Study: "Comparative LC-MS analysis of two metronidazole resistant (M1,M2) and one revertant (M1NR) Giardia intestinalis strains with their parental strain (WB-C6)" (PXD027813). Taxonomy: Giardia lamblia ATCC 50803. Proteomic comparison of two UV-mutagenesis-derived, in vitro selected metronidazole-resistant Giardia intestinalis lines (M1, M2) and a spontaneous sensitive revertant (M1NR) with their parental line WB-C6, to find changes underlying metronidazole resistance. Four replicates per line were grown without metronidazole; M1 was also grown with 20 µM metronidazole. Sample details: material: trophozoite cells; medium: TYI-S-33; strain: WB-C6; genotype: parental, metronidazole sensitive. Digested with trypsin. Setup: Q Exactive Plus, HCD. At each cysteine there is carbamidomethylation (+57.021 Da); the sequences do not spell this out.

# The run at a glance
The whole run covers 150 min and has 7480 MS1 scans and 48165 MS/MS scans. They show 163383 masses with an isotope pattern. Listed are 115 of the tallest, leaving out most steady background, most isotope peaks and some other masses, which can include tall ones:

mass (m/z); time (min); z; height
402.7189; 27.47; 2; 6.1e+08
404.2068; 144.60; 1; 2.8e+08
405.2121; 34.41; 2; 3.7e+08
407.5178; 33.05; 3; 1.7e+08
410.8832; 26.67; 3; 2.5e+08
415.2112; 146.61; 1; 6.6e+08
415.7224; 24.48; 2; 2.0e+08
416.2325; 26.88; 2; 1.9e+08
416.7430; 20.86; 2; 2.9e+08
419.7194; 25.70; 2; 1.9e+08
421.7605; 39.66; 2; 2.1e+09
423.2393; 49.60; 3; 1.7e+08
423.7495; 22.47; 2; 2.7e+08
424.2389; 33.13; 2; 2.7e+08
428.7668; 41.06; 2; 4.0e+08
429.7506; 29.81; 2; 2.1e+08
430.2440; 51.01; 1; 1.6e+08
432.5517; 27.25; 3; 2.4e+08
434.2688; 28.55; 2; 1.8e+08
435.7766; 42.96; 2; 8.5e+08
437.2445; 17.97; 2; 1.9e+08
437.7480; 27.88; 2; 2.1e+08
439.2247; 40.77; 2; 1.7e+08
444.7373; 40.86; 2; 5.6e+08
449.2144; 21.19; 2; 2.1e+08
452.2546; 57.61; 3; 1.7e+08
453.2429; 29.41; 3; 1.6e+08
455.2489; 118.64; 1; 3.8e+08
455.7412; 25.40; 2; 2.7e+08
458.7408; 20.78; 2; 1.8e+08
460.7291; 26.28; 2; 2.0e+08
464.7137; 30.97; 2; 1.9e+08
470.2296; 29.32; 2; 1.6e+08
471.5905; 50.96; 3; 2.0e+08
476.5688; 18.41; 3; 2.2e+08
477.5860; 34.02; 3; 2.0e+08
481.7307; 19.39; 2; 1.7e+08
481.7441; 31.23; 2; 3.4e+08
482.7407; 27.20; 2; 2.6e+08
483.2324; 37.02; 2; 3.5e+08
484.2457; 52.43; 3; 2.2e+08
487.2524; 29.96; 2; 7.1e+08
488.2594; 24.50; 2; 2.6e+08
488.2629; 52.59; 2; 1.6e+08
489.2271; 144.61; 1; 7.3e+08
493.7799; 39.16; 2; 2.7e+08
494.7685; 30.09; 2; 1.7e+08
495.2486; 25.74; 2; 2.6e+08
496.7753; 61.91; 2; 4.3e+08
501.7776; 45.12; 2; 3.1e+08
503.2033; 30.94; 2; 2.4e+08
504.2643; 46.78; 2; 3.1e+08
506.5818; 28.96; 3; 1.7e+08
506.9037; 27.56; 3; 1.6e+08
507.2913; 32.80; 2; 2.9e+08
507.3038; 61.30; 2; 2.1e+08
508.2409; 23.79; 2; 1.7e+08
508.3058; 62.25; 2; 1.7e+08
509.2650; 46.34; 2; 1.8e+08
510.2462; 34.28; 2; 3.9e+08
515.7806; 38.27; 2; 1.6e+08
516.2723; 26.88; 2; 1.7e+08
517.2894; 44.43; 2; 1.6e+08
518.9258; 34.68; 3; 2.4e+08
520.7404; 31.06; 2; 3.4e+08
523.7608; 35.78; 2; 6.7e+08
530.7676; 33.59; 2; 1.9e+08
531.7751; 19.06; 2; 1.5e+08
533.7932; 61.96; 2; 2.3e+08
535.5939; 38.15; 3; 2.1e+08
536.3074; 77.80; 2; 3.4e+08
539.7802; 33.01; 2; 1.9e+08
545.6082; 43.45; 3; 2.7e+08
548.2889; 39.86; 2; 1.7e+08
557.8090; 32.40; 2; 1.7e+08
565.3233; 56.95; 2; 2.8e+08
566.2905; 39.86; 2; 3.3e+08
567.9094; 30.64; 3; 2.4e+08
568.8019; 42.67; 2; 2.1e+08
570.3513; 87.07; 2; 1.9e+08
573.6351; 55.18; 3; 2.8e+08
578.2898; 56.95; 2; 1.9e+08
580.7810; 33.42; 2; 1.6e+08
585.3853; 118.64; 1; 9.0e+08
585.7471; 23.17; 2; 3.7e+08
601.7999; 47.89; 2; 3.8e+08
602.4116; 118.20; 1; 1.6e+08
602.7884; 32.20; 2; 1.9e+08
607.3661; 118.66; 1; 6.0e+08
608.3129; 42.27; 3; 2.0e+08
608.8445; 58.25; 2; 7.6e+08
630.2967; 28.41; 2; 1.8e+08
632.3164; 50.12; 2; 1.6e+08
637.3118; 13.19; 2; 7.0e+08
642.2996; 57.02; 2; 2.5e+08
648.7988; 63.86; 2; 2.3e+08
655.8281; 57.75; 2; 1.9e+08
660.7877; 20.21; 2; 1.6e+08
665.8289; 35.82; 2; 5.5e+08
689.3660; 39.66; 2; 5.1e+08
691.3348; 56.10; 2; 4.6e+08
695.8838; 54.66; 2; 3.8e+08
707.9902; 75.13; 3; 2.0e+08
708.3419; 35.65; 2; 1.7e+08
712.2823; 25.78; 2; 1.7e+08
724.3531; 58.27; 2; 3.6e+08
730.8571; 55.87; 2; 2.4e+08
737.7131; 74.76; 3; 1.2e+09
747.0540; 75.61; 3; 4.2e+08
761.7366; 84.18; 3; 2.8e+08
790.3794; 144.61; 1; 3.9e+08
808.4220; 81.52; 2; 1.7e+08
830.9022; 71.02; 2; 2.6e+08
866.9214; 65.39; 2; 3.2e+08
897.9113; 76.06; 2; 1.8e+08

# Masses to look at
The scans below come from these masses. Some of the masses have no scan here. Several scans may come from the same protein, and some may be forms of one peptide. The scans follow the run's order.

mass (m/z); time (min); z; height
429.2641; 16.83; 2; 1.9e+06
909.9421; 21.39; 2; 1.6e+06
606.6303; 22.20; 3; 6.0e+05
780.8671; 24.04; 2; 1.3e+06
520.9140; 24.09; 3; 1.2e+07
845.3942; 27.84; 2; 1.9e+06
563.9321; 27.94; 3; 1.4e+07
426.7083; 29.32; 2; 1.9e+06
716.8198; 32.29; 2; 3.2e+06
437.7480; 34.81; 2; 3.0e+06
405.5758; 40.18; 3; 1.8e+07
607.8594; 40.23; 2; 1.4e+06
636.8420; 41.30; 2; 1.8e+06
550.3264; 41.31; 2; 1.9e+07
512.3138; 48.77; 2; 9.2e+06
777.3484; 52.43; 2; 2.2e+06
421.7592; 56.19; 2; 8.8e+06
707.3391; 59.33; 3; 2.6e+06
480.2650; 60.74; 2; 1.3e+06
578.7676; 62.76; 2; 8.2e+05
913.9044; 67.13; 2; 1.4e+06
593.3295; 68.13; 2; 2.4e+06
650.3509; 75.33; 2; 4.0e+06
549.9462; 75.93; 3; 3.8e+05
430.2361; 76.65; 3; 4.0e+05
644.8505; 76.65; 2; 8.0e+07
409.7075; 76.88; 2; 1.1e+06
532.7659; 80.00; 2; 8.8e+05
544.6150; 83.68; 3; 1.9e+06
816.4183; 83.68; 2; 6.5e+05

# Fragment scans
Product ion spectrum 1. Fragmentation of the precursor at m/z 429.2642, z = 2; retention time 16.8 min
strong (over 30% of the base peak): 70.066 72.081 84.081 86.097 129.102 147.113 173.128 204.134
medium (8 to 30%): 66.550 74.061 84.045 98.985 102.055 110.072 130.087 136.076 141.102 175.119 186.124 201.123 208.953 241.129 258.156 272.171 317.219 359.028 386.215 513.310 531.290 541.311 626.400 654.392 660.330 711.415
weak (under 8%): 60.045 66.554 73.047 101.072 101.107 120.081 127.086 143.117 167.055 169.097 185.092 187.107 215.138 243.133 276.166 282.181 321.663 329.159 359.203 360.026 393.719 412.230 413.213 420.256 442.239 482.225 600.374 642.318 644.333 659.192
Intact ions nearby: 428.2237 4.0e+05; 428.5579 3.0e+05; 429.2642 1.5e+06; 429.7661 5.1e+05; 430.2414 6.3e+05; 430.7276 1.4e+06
Peak annotations:
86.097: imm. L/I
72.081: imm. V
129.102: y1-H2O
204.134: y2
70.066: imm. P
84.081: imm. K-NH3
147.113: y1
130.087: y1-NH3
541.311: b5
654.392: b6
186.124: y2-H2O
258.156: b2
241.129: b2-NH3
711.415: b7
626.400: a6
74.061: a1
317.219: y3
600.374: y6
60.045: imm. S
187.107: y2-NH3
101.107: imm. K
442.239: b4
185.092: internal-PS
420.256: precursor-H2O^2
Best match: TRPSVLGK
Est. probability: 0.98

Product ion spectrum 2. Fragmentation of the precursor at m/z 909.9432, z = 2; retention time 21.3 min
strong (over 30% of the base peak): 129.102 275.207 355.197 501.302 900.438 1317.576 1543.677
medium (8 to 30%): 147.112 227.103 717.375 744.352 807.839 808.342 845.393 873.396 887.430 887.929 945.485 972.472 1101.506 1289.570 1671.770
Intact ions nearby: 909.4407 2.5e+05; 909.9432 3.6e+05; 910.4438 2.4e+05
Peak annotations:
1317.576: b11
501.302: y4
355.197: internal-PEK
129.102: y1-H2O
275.207: y2
1543.677: b13
900.438: precursor-H2O^2
873.396: b7
1101.506: b9
227.103: internal-EP
972.472: b8
147.112: y1
717.375: y6
1671.770: b14
945.485: y8
744.352: b6
Best match: TREEEVEVESEPEKK selected as M+1
Est. probability: 0.99

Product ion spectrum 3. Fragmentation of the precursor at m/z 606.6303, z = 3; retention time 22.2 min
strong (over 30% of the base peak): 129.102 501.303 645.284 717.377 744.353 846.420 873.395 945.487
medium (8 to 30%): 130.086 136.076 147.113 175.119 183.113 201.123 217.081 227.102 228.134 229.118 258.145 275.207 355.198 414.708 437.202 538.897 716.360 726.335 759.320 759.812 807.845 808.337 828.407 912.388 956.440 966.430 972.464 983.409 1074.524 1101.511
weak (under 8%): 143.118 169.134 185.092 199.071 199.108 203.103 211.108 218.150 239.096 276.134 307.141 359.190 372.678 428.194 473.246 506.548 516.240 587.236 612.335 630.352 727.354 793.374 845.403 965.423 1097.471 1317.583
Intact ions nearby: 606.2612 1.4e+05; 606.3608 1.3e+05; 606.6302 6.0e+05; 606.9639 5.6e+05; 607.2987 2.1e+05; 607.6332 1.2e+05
Peak annotations:
873.395: b7
744.353: b6
846.420: y7
645.284: b5
717.377: y6
501.303: y4
129.102: y1-H2O
945.487: y8
972.464: b8
147.113: y1
275.207: y2
130.086: y1-NH3
355.198: internal-PEK
229.118: internal-EV
1074.524: y9
437.202: b7^2
201.123: internal-EV-CO
227.102: internal-EP
716.360: a6
828.407: y7-H2O
726.335: b6-H2O
414.708: y7-H2O^2
258.145: internal-EK
217.081: internal-ES
1101.511: b9
473.246: y8^2
516.240: b4
199.071: internal-ES-H2O
359.190: y6^2
845.403: a7
211.108: internal-EV-H2O
1317.583: b11
372.678: b6^2
630.352: y5
612.335: y5-H2O
428.194: b7-H2O^2
199.108: internal-EP-CO
Best match: TREEEVEVESEPEKK
Est. probability: 0.99

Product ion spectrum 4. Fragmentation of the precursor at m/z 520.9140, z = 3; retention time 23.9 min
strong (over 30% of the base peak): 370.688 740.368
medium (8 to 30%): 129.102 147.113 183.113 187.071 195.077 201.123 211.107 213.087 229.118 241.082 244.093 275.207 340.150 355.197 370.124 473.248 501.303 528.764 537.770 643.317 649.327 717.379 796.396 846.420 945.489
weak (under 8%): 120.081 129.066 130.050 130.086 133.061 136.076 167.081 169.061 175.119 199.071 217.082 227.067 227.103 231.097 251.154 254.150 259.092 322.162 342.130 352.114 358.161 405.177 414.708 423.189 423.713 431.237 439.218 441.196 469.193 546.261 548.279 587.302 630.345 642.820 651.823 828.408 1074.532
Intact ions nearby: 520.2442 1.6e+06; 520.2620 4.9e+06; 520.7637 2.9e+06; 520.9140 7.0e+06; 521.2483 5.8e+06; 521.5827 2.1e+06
Compared with scan 3, this peptide measures about 257.15 Da lighter. The peaks in common include scan 3's y2, y4, y5, y6, y7, y8, y8^2 and y9. Shifted by that mass: that scan's b4 to 259.092 (b2 here).
Peak annotations:
643.317: y11-NH3^2
501.303: y4
241.082: b2-H2O
717.379: y6
846.420: y7
275.207: y2
528.764: y9-H2O^2
129.102: y1-H2O
370.124: b3-H2O
537.770: y9^2
340.150: internal-EEV-H2O
473.248: y8^2
355.197: internal-PEK
945.489: y8
147.113: y1
414.708: y7-H2O^2
231.097: a2
587.302: y10^2
642.820: y11-H2O^2
469.193: b4-H2O
358.161: internal-EEV
130.086: y1-NH3
259.092: b2
828.408: y7-H2O
1074.532: y9
651.823: y11^2
423.713: y7^2
251.154: y4^2
630.345: y5
Best match: EEEVEVESEPEKK
Est. probability: 0.99

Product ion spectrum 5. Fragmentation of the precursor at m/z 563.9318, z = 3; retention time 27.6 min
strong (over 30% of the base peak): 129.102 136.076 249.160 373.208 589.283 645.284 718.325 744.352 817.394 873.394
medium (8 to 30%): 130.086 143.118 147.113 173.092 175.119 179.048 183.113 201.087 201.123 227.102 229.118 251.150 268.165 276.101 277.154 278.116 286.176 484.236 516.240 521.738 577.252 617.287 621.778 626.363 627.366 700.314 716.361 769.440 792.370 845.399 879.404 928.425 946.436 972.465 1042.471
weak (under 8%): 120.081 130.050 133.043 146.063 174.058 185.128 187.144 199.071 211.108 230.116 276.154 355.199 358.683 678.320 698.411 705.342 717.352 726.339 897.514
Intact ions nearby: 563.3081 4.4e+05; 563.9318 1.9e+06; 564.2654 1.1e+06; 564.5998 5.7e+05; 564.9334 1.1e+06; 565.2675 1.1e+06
Against scan 3, the neutral mass is about 128.10 Da lighter. Shared peaks include that scan's b4, b5, b6, b7, b8 and y1. Moved by the same mass: scan 3's y4 to 373.208 (y3 here), y6 to 589.283 (y5 here), y7 to 718.325 (y6 here), y8 to 817.394 (y7 here), y9 to 946.436 (y8 here).
Peak annotations:
645.284: b5
373.208: y3
873.394: b7
718.325: y6
744.352: b6
589.283: y5
817.394: y7
129.102: y1-H2O
147.113: y1
201.123: internal-EV-CO
229.118: internal-EV
700.314: y6-H2O
946.436: y8
227.102: internal-EP
516.240: b4
130.086: y1-NH3
845.399: precursor^2
928.425: y8-H2O
716.361: a6
617.287: a5
972.465: b8
484.236: y4-H2O
211.108: internal-EV-H2O
276.154: y2
355.199: y3-H2O
726.339: b6-H2O
Best match: TREEEVEVESEPEK
Est. probability: 0.99

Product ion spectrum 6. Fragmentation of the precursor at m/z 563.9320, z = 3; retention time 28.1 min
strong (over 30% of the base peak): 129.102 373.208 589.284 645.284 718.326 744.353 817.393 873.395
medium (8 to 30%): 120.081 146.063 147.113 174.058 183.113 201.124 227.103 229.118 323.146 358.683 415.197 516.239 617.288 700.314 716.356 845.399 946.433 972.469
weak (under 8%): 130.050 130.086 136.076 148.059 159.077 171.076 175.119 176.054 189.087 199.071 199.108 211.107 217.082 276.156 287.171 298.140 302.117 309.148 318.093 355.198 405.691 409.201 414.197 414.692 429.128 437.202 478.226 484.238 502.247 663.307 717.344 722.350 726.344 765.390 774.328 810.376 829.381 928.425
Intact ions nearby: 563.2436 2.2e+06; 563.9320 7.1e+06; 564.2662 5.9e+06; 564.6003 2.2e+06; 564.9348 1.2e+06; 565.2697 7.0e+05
The same precursor as scan 5. Recurring here: scan 5's b8, y1, y2, y3, y5, y6, y7 and y8.
Peak annotations:
645.284: b5
373.208: y3
873.395: b7
718.326: y6
744.353: b6
817.393: y7
589.284: y5
129.102: y1-H2O
700.314: y6-H2O
201.124: internal-EV-CO
229.118: internal-EV
946.433: y8
147.113: y1
845.399: precursor^2
227.103: internal-EP
516.239: b4
716.356: a6
617.288: a5
972.469: b8
323.146: b5^2
484.238: y4-H2O
199.071: internal-ES-H2O
928.425: y8-H2O
199.108: internal-EP-CO
189.087: internal-ES-CO
502.247: y4
217.082: internal-ES
211.107: internal-EV-H2O
130.086: y1-NH3
355.198: y3-H2O
726.344: b6-H2O
478.226: b8-NH3^2
276.156: y2
437.202: b7^2
409.201: y7^2
Best match: TREEEVEVESEPEK
Est. probability: 0.99

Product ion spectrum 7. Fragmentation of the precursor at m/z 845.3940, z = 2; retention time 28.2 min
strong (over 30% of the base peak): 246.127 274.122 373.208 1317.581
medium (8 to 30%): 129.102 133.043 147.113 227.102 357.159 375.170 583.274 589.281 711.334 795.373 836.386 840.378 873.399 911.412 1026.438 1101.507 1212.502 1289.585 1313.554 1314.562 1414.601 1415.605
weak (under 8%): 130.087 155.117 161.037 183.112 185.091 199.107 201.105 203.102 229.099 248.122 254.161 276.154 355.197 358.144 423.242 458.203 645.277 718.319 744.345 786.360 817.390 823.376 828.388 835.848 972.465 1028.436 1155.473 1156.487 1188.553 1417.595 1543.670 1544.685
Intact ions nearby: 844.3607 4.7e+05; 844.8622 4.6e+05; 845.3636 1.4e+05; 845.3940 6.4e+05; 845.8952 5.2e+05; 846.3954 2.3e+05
The same neutral mass as scan 5, in a different charge state. The peaks in common include that scan's b7, b8, y1, y2, y3, y5, y6 and y7.
Peak annotations:
373.208: y3
1317.581: b11
1415.605: y12-NH3
1414.601: y12-H2O
1101.507: b9
147.113: y1
873.399: b7
589.281: y5
227.102: internal-EP
1289.585: a11
129.102: y1-H2O
836.386: precursor-H2O^2
972.465: b8
1544.685: b13+i
130.087: y1-NH3
1543.670: b13
355.197: y3-H2O
718.319: y6
1188.553: b10
786.360: y13-NH3^2
744.345: b6
645.277: b5
817.390: y7
276.154: y2
199.107: internal-EP-CO
Best match: TREEEVEVESEPEK
Est. probability: 0.99

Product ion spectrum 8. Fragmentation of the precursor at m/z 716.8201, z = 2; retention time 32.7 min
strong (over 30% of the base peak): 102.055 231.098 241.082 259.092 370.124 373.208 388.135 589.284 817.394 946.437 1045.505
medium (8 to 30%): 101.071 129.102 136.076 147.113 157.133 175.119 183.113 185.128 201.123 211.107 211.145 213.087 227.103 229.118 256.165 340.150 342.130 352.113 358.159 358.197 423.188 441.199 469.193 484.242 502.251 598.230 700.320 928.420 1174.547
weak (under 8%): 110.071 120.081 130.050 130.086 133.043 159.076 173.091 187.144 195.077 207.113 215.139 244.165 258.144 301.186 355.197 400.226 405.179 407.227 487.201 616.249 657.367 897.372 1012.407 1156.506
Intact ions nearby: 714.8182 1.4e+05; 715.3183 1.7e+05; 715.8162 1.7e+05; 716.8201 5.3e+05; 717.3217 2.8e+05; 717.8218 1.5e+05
Compared with scan 4, this peptide measures about 128.09 Da lighter. Recurring here: scan 4's b2 and y1. Shifted by that mass: scan 4's y4 to 373.208 (y3 here), y5 to 502.251 (y4 here), y6 to 589.284 (y5 here), y8 to 817.394 (y7 here), y9 to 946.437 (y8 here).
Peak annotations:
946.437: y8
373.208: y3
241.082: b2-H2O
817.394: y7
370.124: b3-H2O
102.055: a1
231.098: a2
589.284: y5
388.135: b3
259.092: b2
1045.505: y9
469.193: b4-H2O
229.118: internal-EV
129.102: y1-H2O
147.113: y1
1174.547: y10
928.420: y8-H2O
201.123: internal-EV-CO
340.150: internal-EEV-H2O
598.230: b5-H2O
227.103: internal-EP
700.320: y6-H2O
502.251: y4
484.242: y4-H2O
211.107: internal-EV-H2O
358.159: internal-EEV
616.249: b5
130.086: y1-NH3
258.144: y2-H2O
487.201: b4
355.197: y3-H2O
Best match: EEEVEVESEPEK
Est. probability: 0.99

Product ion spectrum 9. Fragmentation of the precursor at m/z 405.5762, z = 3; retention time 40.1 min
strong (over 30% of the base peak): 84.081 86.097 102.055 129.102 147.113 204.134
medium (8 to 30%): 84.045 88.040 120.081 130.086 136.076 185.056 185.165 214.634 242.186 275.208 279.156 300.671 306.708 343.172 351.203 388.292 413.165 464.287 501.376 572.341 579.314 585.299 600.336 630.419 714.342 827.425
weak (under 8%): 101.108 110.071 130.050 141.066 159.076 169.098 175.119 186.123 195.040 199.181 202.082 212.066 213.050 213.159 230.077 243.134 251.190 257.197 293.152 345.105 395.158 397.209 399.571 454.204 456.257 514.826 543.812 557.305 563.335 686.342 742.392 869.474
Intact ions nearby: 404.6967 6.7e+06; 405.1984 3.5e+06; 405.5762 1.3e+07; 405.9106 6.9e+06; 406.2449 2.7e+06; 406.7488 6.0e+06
Peak annotations:
86.097: imm. L/I
129.102: y1-H2O
84.081: imm. K-NH3
102.055: imm. E
147.113: y1
714.342: b6
275.208: y2
88.040: imm. D
585.299: b5
388.292: y3
572.341: y9^2
130.086: y1-NH3
343.172: b3
501.376: y4
84.045: imm. E-H2O
242.186: internal-IK
306.708: y5-H2O^2
827.425: b7
630.419: y5
456.257: b4
563.335: y9-H2O^2
251.190: y4^2
399.571: precursor-H2O^3
257.197: y2-H2O
514.826: y8^2
293.152: b5^2
159.076: a2
557.305: a5
243.134: internal-LE
101.108: imm. K
686.342: a6
Best match: ADRLEELIKK
Est. probability: 0.99

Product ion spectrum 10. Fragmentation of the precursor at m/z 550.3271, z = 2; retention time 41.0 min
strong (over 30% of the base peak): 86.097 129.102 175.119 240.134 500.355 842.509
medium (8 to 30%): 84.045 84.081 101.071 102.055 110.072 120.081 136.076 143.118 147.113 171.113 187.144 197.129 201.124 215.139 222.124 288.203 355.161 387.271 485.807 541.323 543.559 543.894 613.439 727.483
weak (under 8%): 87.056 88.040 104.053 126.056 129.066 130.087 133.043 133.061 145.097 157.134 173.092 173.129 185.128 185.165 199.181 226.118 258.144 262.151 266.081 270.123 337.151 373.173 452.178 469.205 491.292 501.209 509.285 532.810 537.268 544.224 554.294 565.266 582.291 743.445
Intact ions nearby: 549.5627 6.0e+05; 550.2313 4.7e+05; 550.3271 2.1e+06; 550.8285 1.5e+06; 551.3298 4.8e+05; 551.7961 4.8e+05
Peak annotations:
86.097: imm. L/I
500.355: y4
842.509: y7
240.134: b2-H2O
175.119: y1
387.271: y3
84.081: imm. K-NH3
84.045: imm. E-H2O
288.203: y2
102.055: a1
727.483: y6
541.323: precursor-H2O^2
485.807: y8^2
613.439: y5
355.161: b3-H2O
469.205: b4-H2O
258.144: b2
373.173: b3
87.056: imm. N
582.291: b5-H2O
88.040: imm. D
Best match: EKDNILVIR
Est. probability: 0.99

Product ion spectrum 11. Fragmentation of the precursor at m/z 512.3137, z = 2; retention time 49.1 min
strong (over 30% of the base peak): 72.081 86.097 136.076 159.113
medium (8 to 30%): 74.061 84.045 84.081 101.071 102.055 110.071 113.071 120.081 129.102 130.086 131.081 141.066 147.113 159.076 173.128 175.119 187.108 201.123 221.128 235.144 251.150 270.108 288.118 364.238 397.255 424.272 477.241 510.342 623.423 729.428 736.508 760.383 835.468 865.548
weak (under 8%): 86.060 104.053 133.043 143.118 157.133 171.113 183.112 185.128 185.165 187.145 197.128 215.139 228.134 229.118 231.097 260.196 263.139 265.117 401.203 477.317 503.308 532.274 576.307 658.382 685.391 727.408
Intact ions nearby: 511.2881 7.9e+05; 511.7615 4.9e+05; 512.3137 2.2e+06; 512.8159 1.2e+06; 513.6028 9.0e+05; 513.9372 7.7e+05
Peak annotations:
86.097: imm. L/I
102.055: imm. E
623.423: y5
129.102: y1-H2O
270.108: b3-H2O
141.066: b2-H2O
147.113: y1
159.076: b2
110.071: imm. H
131.081: a2
510.342: y4
736.508: y6
84.081: imm. K-NH3
84.045: imm. E-H2O
288.118: b3
74.061: imm. T
397.255: y3
865.548: y7
424.272: y7-H2O^2
130.086: y1-NH3
260.196: y2
401.203: b4
477.317: internal-IILH
503.308: precursor-H2O^2
Best match: GTEIILHLK
Est. probability: 0.99

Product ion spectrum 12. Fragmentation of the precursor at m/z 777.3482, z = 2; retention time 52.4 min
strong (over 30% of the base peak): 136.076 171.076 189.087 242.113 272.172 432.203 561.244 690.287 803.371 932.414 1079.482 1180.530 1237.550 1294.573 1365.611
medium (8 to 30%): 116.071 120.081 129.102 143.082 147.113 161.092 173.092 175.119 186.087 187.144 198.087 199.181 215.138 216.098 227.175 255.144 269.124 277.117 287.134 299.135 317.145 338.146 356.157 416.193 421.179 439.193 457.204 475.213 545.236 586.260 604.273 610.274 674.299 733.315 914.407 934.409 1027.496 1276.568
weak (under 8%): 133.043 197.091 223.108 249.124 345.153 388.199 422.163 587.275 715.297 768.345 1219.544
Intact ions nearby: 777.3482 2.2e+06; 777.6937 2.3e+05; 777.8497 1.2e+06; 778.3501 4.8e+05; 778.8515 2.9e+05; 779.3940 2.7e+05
Peak annotations:
1079.482: y8
803.371: y6
690.287: y5
932.414: y7
171.076: b2-H2O
1294.573: y11
242.113: b3-H2O
561.244: y4
432.203: y3
1180.530: y9
272.172: y2
1237.550: y10
189.087: b2
1365.611: y12
161.092: a2
914.407: y7-H2O
287.134: internal-TAGG
457.204: b6-H2O
120.081: imm. F
1276.568: y11-H2O
175.119: y1
674.299: y12-H2O^2
299.135: b4-H2O
216.098: internal-GGT
356.157: b5-H2O
277.117: internal-FE
733.315: b8-H2O
610.274: y10-H2O^2
604.273: b7-H2O
317.145: b4
255.144: y2-NH3
173.092: internal-TA
198.087: internal-GGT-H2O
186.087: internal-AGG
475.213: b6
249.124: internal-TF
1219.544: y10-H2O
133.043: imm. C(cam)
768.345: precursor-H2O^2
Best match: STAGGTFEIEECPR
Est. probability: 0.99

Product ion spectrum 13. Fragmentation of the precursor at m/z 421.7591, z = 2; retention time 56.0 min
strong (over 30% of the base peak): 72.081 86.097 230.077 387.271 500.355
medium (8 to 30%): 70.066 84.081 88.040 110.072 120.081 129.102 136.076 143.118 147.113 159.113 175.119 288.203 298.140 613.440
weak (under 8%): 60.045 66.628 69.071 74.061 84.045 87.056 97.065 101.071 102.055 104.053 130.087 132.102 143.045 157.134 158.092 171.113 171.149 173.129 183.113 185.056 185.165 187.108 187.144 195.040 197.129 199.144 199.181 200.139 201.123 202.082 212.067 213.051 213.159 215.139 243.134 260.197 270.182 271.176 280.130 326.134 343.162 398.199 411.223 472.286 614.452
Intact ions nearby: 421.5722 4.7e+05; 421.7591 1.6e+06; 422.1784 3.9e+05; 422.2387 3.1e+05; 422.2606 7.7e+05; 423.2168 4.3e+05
Against scan 10, this peptide measures about 257.14 Da lighter. Recurring here: scan 10's y1, y2, y3, y4 and y5.
Peak annotations:
86.097: imm. L/I
72.081: imm. V
230.077: b2
500.355: y4
387.271: y3
175.119: y1
88.040: a1
613.440: y5
288.203: y2
213.051: b2-NH3
202.082: a2
212.067: b2-H2O
271.176: y2-NH3
343.162: b3
185.165: internal-LV-CO
213.159: internal-LV
87.056: imm. N
158.092: y1-NH3
326.134: b3-NH3
Best match: DNILVIR
Est. probability: 0.99

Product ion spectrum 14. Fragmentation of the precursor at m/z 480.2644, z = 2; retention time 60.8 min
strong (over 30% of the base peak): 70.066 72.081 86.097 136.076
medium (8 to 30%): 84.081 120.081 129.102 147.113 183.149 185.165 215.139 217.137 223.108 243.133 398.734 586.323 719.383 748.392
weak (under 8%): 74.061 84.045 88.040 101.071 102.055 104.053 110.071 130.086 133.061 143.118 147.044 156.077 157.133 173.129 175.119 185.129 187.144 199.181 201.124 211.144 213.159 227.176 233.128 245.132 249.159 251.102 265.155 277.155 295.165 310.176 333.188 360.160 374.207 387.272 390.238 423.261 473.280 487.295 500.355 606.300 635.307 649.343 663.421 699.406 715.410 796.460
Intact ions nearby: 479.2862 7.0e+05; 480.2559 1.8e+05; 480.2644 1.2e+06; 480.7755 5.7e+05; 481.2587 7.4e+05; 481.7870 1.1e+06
Peak annotations:
86.097: imm. L/I
136.076: imm. Y
70.066: imm. P
398.734: y6^2
129.102: y1-H2O
147.113: y1
183.149: internal-PI-CO
586.323: y4
84.081: imm. K-NH3
130.086: y1-NH3
310.176: y2
796.460: y6
211.144: internal-PI
374.207: b3
277.155: internal-IY
699.406: y5
249.159: internal-IY-CO
233.128: a2
487.295: internal-PIYL
423.261: y3
390.238: internal-IYL
Best match: YPIYLYK
Est. probability: 0.99

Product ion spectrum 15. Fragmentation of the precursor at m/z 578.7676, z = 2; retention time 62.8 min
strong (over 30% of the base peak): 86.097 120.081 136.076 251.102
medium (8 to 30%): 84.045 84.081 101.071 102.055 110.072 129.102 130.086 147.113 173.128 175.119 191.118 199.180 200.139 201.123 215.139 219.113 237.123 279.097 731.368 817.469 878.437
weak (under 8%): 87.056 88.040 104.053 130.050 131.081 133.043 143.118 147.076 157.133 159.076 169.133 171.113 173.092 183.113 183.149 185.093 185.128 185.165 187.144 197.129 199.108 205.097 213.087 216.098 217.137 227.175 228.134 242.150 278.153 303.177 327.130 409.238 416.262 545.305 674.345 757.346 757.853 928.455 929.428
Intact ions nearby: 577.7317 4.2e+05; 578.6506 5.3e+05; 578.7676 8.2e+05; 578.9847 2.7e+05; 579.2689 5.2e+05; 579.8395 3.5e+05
Peak annotations:
86.097: imm. L/I
120.081: imm. F
251.102: a2
136.076: imm. Y
731.368: y6
878.437: y7
175.119: y1
279.097: b2
102.055: imm. E
101.071: imm. Q
84.045: imm. E-H2O
545.305: y4
88.040: a1
416.262: y3
674.345: y5
303.177: y2
242.150: internal-LQ
205.097: internal-FG
Best match: DYFGEELQR
Est. probability: 0.99

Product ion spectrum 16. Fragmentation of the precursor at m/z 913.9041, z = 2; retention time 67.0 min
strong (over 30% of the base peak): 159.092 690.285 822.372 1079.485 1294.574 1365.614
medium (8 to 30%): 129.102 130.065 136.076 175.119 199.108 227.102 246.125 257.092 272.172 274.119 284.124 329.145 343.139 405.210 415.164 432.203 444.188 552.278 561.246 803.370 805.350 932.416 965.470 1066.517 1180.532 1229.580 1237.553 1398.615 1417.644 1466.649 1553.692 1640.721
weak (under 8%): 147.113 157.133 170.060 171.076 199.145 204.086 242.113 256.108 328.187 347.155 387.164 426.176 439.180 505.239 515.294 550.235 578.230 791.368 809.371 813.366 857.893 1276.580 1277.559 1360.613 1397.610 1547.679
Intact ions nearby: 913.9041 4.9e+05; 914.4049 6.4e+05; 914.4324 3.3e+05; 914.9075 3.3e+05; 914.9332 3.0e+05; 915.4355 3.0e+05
Relative to scan 12, this peptide measures about 273.11 Da heavier. Recurring here: that scan's y5, y6, y7, y8, y9, y10, y11 and y12.
Peak annotations:
1294.574: y11
159.092: imm. W
1365.614: y12
1079.485: y8
690.285: y5
932.416: y7
1237.553: y10
803.370: y6
272.172: y2
1553.692: y14
1180.532: y9
561.246: y4
274.119: b2
1466.649: y13
432.203: y3
343.139: b3-H2O
1640.721: y15
246.125: a2
175.119: y1
444.188: b4-H2O
1277.559: y11-NH3
347.155: internal-SSTA
256.108: b2-H2O
Best match: WSSTAGGTFEIEECPR
Est. probability: 0.99

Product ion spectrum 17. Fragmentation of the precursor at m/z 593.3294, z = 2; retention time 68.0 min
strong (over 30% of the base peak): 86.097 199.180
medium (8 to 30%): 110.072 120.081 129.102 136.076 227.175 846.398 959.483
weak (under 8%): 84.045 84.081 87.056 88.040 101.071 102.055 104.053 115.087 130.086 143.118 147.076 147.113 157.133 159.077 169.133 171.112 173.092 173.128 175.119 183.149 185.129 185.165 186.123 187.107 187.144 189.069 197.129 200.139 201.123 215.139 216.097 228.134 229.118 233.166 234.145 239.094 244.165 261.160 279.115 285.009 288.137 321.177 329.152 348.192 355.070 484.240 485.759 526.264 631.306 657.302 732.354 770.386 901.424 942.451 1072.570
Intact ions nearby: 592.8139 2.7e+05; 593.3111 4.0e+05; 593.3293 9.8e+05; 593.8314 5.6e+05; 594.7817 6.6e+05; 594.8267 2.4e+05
Peak annotations:
86.097: imm. L/I
199.180: a2
227.175: b2
120.081: imm. F
959.483: y8
846.398: y7
129.102: y1-H2O
136.076: imm. Y
84.081: imm. K-NH3
147.113: y1
732.354: y6
484.240: y4
321.177: y3
228.134: internal-IN
631.306: y5
130.086: y1-NH3
234.145: y2
87.056: imm. N
200.139: internal-IN-CO
942.451: y8-NH3
216.097: internal-NT
1072.570: y9
Best match: LIINTFYSSK
Est. probability: 0.99

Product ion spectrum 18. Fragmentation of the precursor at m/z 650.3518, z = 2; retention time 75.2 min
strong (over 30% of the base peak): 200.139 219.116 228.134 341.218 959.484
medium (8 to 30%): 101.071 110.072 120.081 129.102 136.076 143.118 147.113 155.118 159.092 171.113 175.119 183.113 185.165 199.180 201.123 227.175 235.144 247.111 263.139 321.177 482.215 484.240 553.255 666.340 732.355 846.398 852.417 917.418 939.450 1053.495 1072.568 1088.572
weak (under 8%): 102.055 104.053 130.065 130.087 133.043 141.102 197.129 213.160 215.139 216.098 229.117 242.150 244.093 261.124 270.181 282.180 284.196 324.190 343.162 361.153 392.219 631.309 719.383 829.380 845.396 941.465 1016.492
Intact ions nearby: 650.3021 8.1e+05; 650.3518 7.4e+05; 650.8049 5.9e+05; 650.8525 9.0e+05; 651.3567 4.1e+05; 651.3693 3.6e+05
Compared with scan 17, this peptide measures about 114.04 Da heavier. The peaks in common include that scan's y1, y3, y4, y5, y6, y7, y8 and y9. Moved by the same mass: scan 17's b2 to 341.218 (b3 here).
Peak annotations:
200.139: a2
228.134: b2
959.484: y8
341.218: b3
120.081: imm. F
136.076: imm. Y
1072.568: y9
846.398: y7
129.102: y1-H2O
199.180: internal-LI-CO
484.240: y4
321.177: y3
147.113: y1
227.175: internal-LI
732.355: y6
631.309: y5
130.087: y1-NH3
829.380: y7-NH3
941.465: y8-H2O
216.098: internal-NT
324.190: b3-NH3
Best match: NLIINTFYSSK
Est. probability: 0.99

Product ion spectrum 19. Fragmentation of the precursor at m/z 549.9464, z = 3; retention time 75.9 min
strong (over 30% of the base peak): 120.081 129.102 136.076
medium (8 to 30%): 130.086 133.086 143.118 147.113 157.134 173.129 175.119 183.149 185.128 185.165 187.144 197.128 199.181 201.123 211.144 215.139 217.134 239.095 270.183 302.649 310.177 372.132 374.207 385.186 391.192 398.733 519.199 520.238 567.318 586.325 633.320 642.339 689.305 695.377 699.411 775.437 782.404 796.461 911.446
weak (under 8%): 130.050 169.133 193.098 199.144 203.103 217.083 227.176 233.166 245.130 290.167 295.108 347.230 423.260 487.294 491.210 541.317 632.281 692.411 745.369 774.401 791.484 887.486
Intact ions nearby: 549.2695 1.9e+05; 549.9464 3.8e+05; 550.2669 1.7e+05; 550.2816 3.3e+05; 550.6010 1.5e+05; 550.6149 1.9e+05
Against scan 14, the neutral mass is about 688.30 Da heavier. Shared peaks include that scan's y1, y2, y3, y4, y5, y6 and y6^2.
Peak annotations:
136.076: imm. Y
120.081: imm. F
129.102: y1-H2O
796.461: y6
147.113: y1
689.305: b6
519.199: b4
374.207: internal-YPI
398.733: y6^2
130.086: y1-NH3
586.325: y4
310.177: y2
699.411: y5
372.132: b3
632.281: b5
423.260: y3
491.210: a4
487.294: internal-PIYL
Best match: HSM(+15.99)FIGYPIYLYK
Est. probability: 0.98

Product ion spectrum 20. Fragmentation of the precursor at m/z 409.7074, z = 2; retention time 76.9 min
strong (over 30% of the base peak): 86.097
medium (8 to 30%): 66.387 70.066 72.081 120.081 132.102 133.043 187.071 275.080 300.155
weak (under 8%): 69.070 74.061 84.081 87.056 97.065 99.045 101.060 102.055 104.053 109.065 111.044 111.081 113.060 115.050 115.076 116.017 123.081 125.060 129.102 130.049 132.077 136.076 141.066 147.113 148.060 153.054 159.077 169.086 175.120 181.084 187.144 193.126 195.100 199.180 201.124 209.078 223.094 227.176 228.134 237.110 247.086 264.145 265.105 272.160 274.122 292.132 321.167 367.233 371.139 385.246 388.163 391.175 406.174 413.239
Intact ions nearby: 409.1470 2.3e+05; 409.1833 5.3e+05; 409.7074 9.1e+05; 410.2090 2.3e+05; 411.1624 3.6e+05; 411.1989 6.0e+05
Peak annotations:
86.097: imm. L/I
300.155: b3
132.102: y1
133.043: imm. C(cam)
275.080: internal-NC
187.071: b2
159.077: a2
292.132: y2
199.180: internal-LI-CO
87.056: imm. N
413.239: b4
406.174: y3
247.086: internal-NC-CO
227.176: internal-LI
228.134: internal-IN
388.163: y3-H2O
274.122: y2-H2O
272.160: a3
385.246: a4
Best match: ADLINCL
Est. probability: 0.90

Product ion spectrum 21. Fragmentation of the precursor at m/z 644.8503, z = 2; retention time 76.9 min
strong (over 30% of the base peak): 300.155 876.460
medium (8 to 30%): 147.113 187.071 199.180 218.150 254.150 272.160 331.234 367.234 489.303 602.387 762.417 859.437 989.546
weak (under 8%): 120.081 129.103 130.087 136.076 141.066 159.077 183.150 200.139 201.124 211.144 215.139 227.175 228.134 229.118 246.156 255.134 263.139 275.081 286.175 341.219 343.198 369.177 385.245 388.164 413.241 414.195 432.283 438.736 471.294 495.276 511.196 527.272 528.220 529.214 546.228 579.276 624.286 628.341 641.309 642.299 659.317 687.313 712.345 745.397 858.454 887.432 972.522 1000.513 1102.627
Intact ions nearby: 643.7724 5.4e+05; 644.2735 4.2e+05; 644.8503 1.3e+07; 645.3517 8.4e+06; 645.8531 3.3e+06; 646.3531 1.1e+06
Compared with scan 20, this peptide measures about 470.29 Da heavier. Recurring here: that scan's b2, b3 and b4. Moved by the same mass: that scan's y1 to 602.387 (y6 here), y2 to 762.417 (y7 here), y3 to 876.460 (y8 here).
Peak annotations:
876.460: y8
300.155: b3
989.546: y9
489.303: y5
762.417: y7
199.180: internal-LI-CO
218.150: y2
602.387: y6
187.071: b2
272.160: a3
147.113: y1
331.234: y3
859.437: y8-NH3
432.283: y4
129.103: y1-H2O
385.245: a4
275.081: internal-NC
201.124: y2-NH3
227.175: internal-LI
159.077: a2
286.175: internal-TIA
388.164: internal-INC
130.087: y1-NH3
413.241: b4
229.118: internal-DL
228.134: internal-IN
200.139: y2-H2O
858.454: y8-H2O
1102.627: y10
745.397: y7-NH3
215.139: internal-TI
495.276: y9^2
343.198: internal-GTIA
972.522: y9-NH3
659.317: a6
438.736: y8^2
341.219: internal-LIN
471.294: y5-H2O
687.313: b6
Best match: ADLINCLGTIAK
Est. probability: 0.99

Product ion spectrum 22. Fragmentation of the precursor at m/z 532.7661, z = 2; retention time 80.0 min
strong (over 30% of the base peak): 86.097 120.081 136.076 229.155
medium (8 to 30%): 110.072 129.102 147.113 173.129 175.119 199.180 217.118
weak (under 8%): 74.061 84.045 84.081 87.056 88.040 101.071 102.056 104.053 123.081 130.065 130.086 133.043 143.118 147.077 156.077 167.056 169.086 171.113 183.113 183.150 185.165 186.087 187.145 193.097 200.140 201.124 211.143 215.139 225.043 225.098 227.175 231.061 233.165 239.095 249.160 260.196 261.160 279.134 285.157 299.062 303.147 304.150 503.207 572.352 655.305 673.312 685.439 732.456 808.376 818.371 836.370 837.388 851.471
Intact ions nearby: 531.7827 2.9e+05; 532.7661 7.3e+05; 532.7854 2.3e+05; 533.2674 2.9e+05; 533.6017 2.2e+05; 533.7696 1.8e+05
Peak annotations:
86.097: imm. L/I
229.155: y2
120.081: imm. F
136.076: imm. Y
110.072: imm. H
673.312: b6
233.165: internal-FI-CO
225.098: b2
104.053: imm. M
808.376: a7
503.207: b4
836.370: b7
143.118: internal-IG-CO
211.143: y2-H2O
171.113: internal-IG
261.160: internal-FI
655.305: b6-H2O
818.371: b7-H2O
Best match: HSMFIGYPI
Est. probability: 0.90

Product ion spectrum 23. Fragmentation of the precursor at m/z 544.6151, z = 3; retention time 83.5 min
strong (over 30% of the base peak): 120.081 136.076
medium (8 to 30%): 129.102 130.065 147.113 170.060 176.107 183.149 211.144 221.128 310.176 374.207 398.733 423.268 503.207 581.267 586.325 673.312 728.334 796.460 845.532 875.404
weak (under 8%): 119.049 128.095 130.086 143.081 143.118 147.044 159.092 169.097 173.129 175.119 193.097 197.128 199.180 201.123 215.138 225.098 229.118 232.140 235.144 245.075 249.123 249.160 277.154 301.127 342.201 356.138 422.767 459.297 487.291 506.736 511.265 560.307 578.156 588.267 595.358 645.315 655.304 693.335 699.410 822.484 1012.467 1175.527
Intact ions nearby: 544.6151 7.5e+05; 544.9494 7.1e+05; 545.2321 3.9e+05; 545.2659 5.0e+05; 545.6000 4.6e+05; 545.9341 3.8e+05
Against scan 19, the neutral mass is about 15.99 Da lighter. Recurring here: scan 19's y1, y2, y4, y5, y6 and y6^2. Moved by the same mass: that scan's b3 to 356.138, b4 to 503.207, b6 to 673.312.
Peak annotations:
136.076: imm. Y
120.081: imm. F
796.460: y6
673.312: b6
183.149: internal-PI-CO
374.207: internal-YPI
211.144: internal-PI
503.207: b4
398.733: y6^2
586.325: y4
147.113: y1
129.102: y1-H2O
310.176: y2
130.086: y1-NH3
487.291: internal-PIYL
699.410: y5
225.098: b2
356.138: b3
277.154: internal-IY
655.304: b6-H2O
645.315: a6
249.160: internal-IY-CO
Best match: HSMFIGYPIYLYK
Est. probability: 0.99

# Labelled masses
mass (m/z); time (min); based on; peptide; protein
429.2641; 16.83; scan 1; TRPSVLGK; Heat shock protein 90 (A0A644F9H9)
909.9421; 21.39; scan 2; TREEEVEVESEPEKK selected as M+1; Heat shock protein 90 (A0A644F9H9)
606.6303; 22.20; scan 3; TREEEVEVESEPEKK; Heat shock protein 90 (A0A644F9H9)
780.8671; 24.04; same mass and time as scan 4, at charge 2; EEEVEVESEPEKK; Heat shock protein 90 (A0A644F9H9)
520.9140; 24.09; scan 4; EEEVEVESEPEKK; Heat shock protein 90 (A0A644F9H9)
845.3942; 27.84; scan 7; TREEEVEVESEPEK; Heat shock protein 90 (A0A644F9H9)
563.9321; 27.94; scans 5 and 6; TREEEVEVESEPEK; Heat shock protein 90 (A0A644F9H9)
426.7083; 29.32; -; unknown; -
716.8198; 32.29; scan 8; EEEVEVESEPEK; Heat shock protein 90 (A0A644F9H9)
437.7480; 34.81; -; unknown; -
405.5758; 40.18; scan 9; ADRLEELIKK; Heat shock protein 90 (A0A644F9H9)
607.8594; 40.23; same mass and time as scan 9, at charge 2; ADRLEELIKK; Heat shock protein 90 (A0A644F9H9)
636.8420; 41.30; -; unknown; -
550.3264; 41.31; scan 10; EKDNILVIR; Heat shock protein 90 (A0A644F9H9)
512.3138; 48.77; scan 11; GTEIILHLK; Heat shock protein 90 (A0A644F9H9)
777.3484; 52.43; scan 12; STAGGTFEIEECPR; Heat shock protein 90 (A0A644F9H9)
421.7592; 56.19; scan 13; DNILVIR; Heat shock protein 90 (A0A644F9H9)
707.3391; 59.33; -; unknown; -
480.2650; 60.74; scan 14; YPIYLYK; Heat shock protein 90 (A0A644F9H9)
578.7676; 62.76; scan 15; DYFGEELQR; Heat shock protein 90 (A0A644F9H9)
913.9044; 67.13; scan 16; WSSTAGGTFEIEECPR; Heat shock protein 90 (A0A644F9H9)
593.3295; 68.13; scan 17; LIINTFYSSK; Heat shock protein 90 (A0A644F9H9)
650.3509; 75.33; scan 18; NLIINTFYSSK; Heat shock protein 90 (A0A644F9H9)
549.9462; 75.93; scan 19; HSM(+15.99)FIGYPIYLYK; Heat shock protein 90 (A0A644F9H9)
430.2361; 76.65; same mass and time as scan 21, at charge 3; ADLINCLGTIAK; Heat shock protein 90 (A0A644F9H9)
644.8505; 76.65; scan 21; ADLINCLGTIAK; Heat shock protein 90 (A0A644F9H9)
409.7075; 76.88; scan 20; ADLINCL; Heat shock protein 90 (A0A644F9H9)
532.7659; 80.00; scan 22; HSMFIGYPI; Heat shock protein 90 (A0A644F9H9)
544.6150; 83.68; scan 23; HSMFIGYPIYLYK; Heat shock protein 90 (A0A644F9H9)
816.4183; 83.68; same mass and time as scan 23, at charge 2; HSMFIGYPIYLYK; Heat shock protein 90 (A0A644F9H9)

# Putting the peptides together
- Scans 1, 2, 3, 4, 5, 6, 7, 8, 9, 10, 11, 12, 13, 14, 15, 16, 17, 18, 19, 20, 21, 22 and 23: 19 peptides of Heat shock protein 90 (GL50803_0098054, A0A644F9H9). These scans cover residues 17-27, 51-58, 70-78, 87-98, 148-181 and 190-227 of its 704 residues.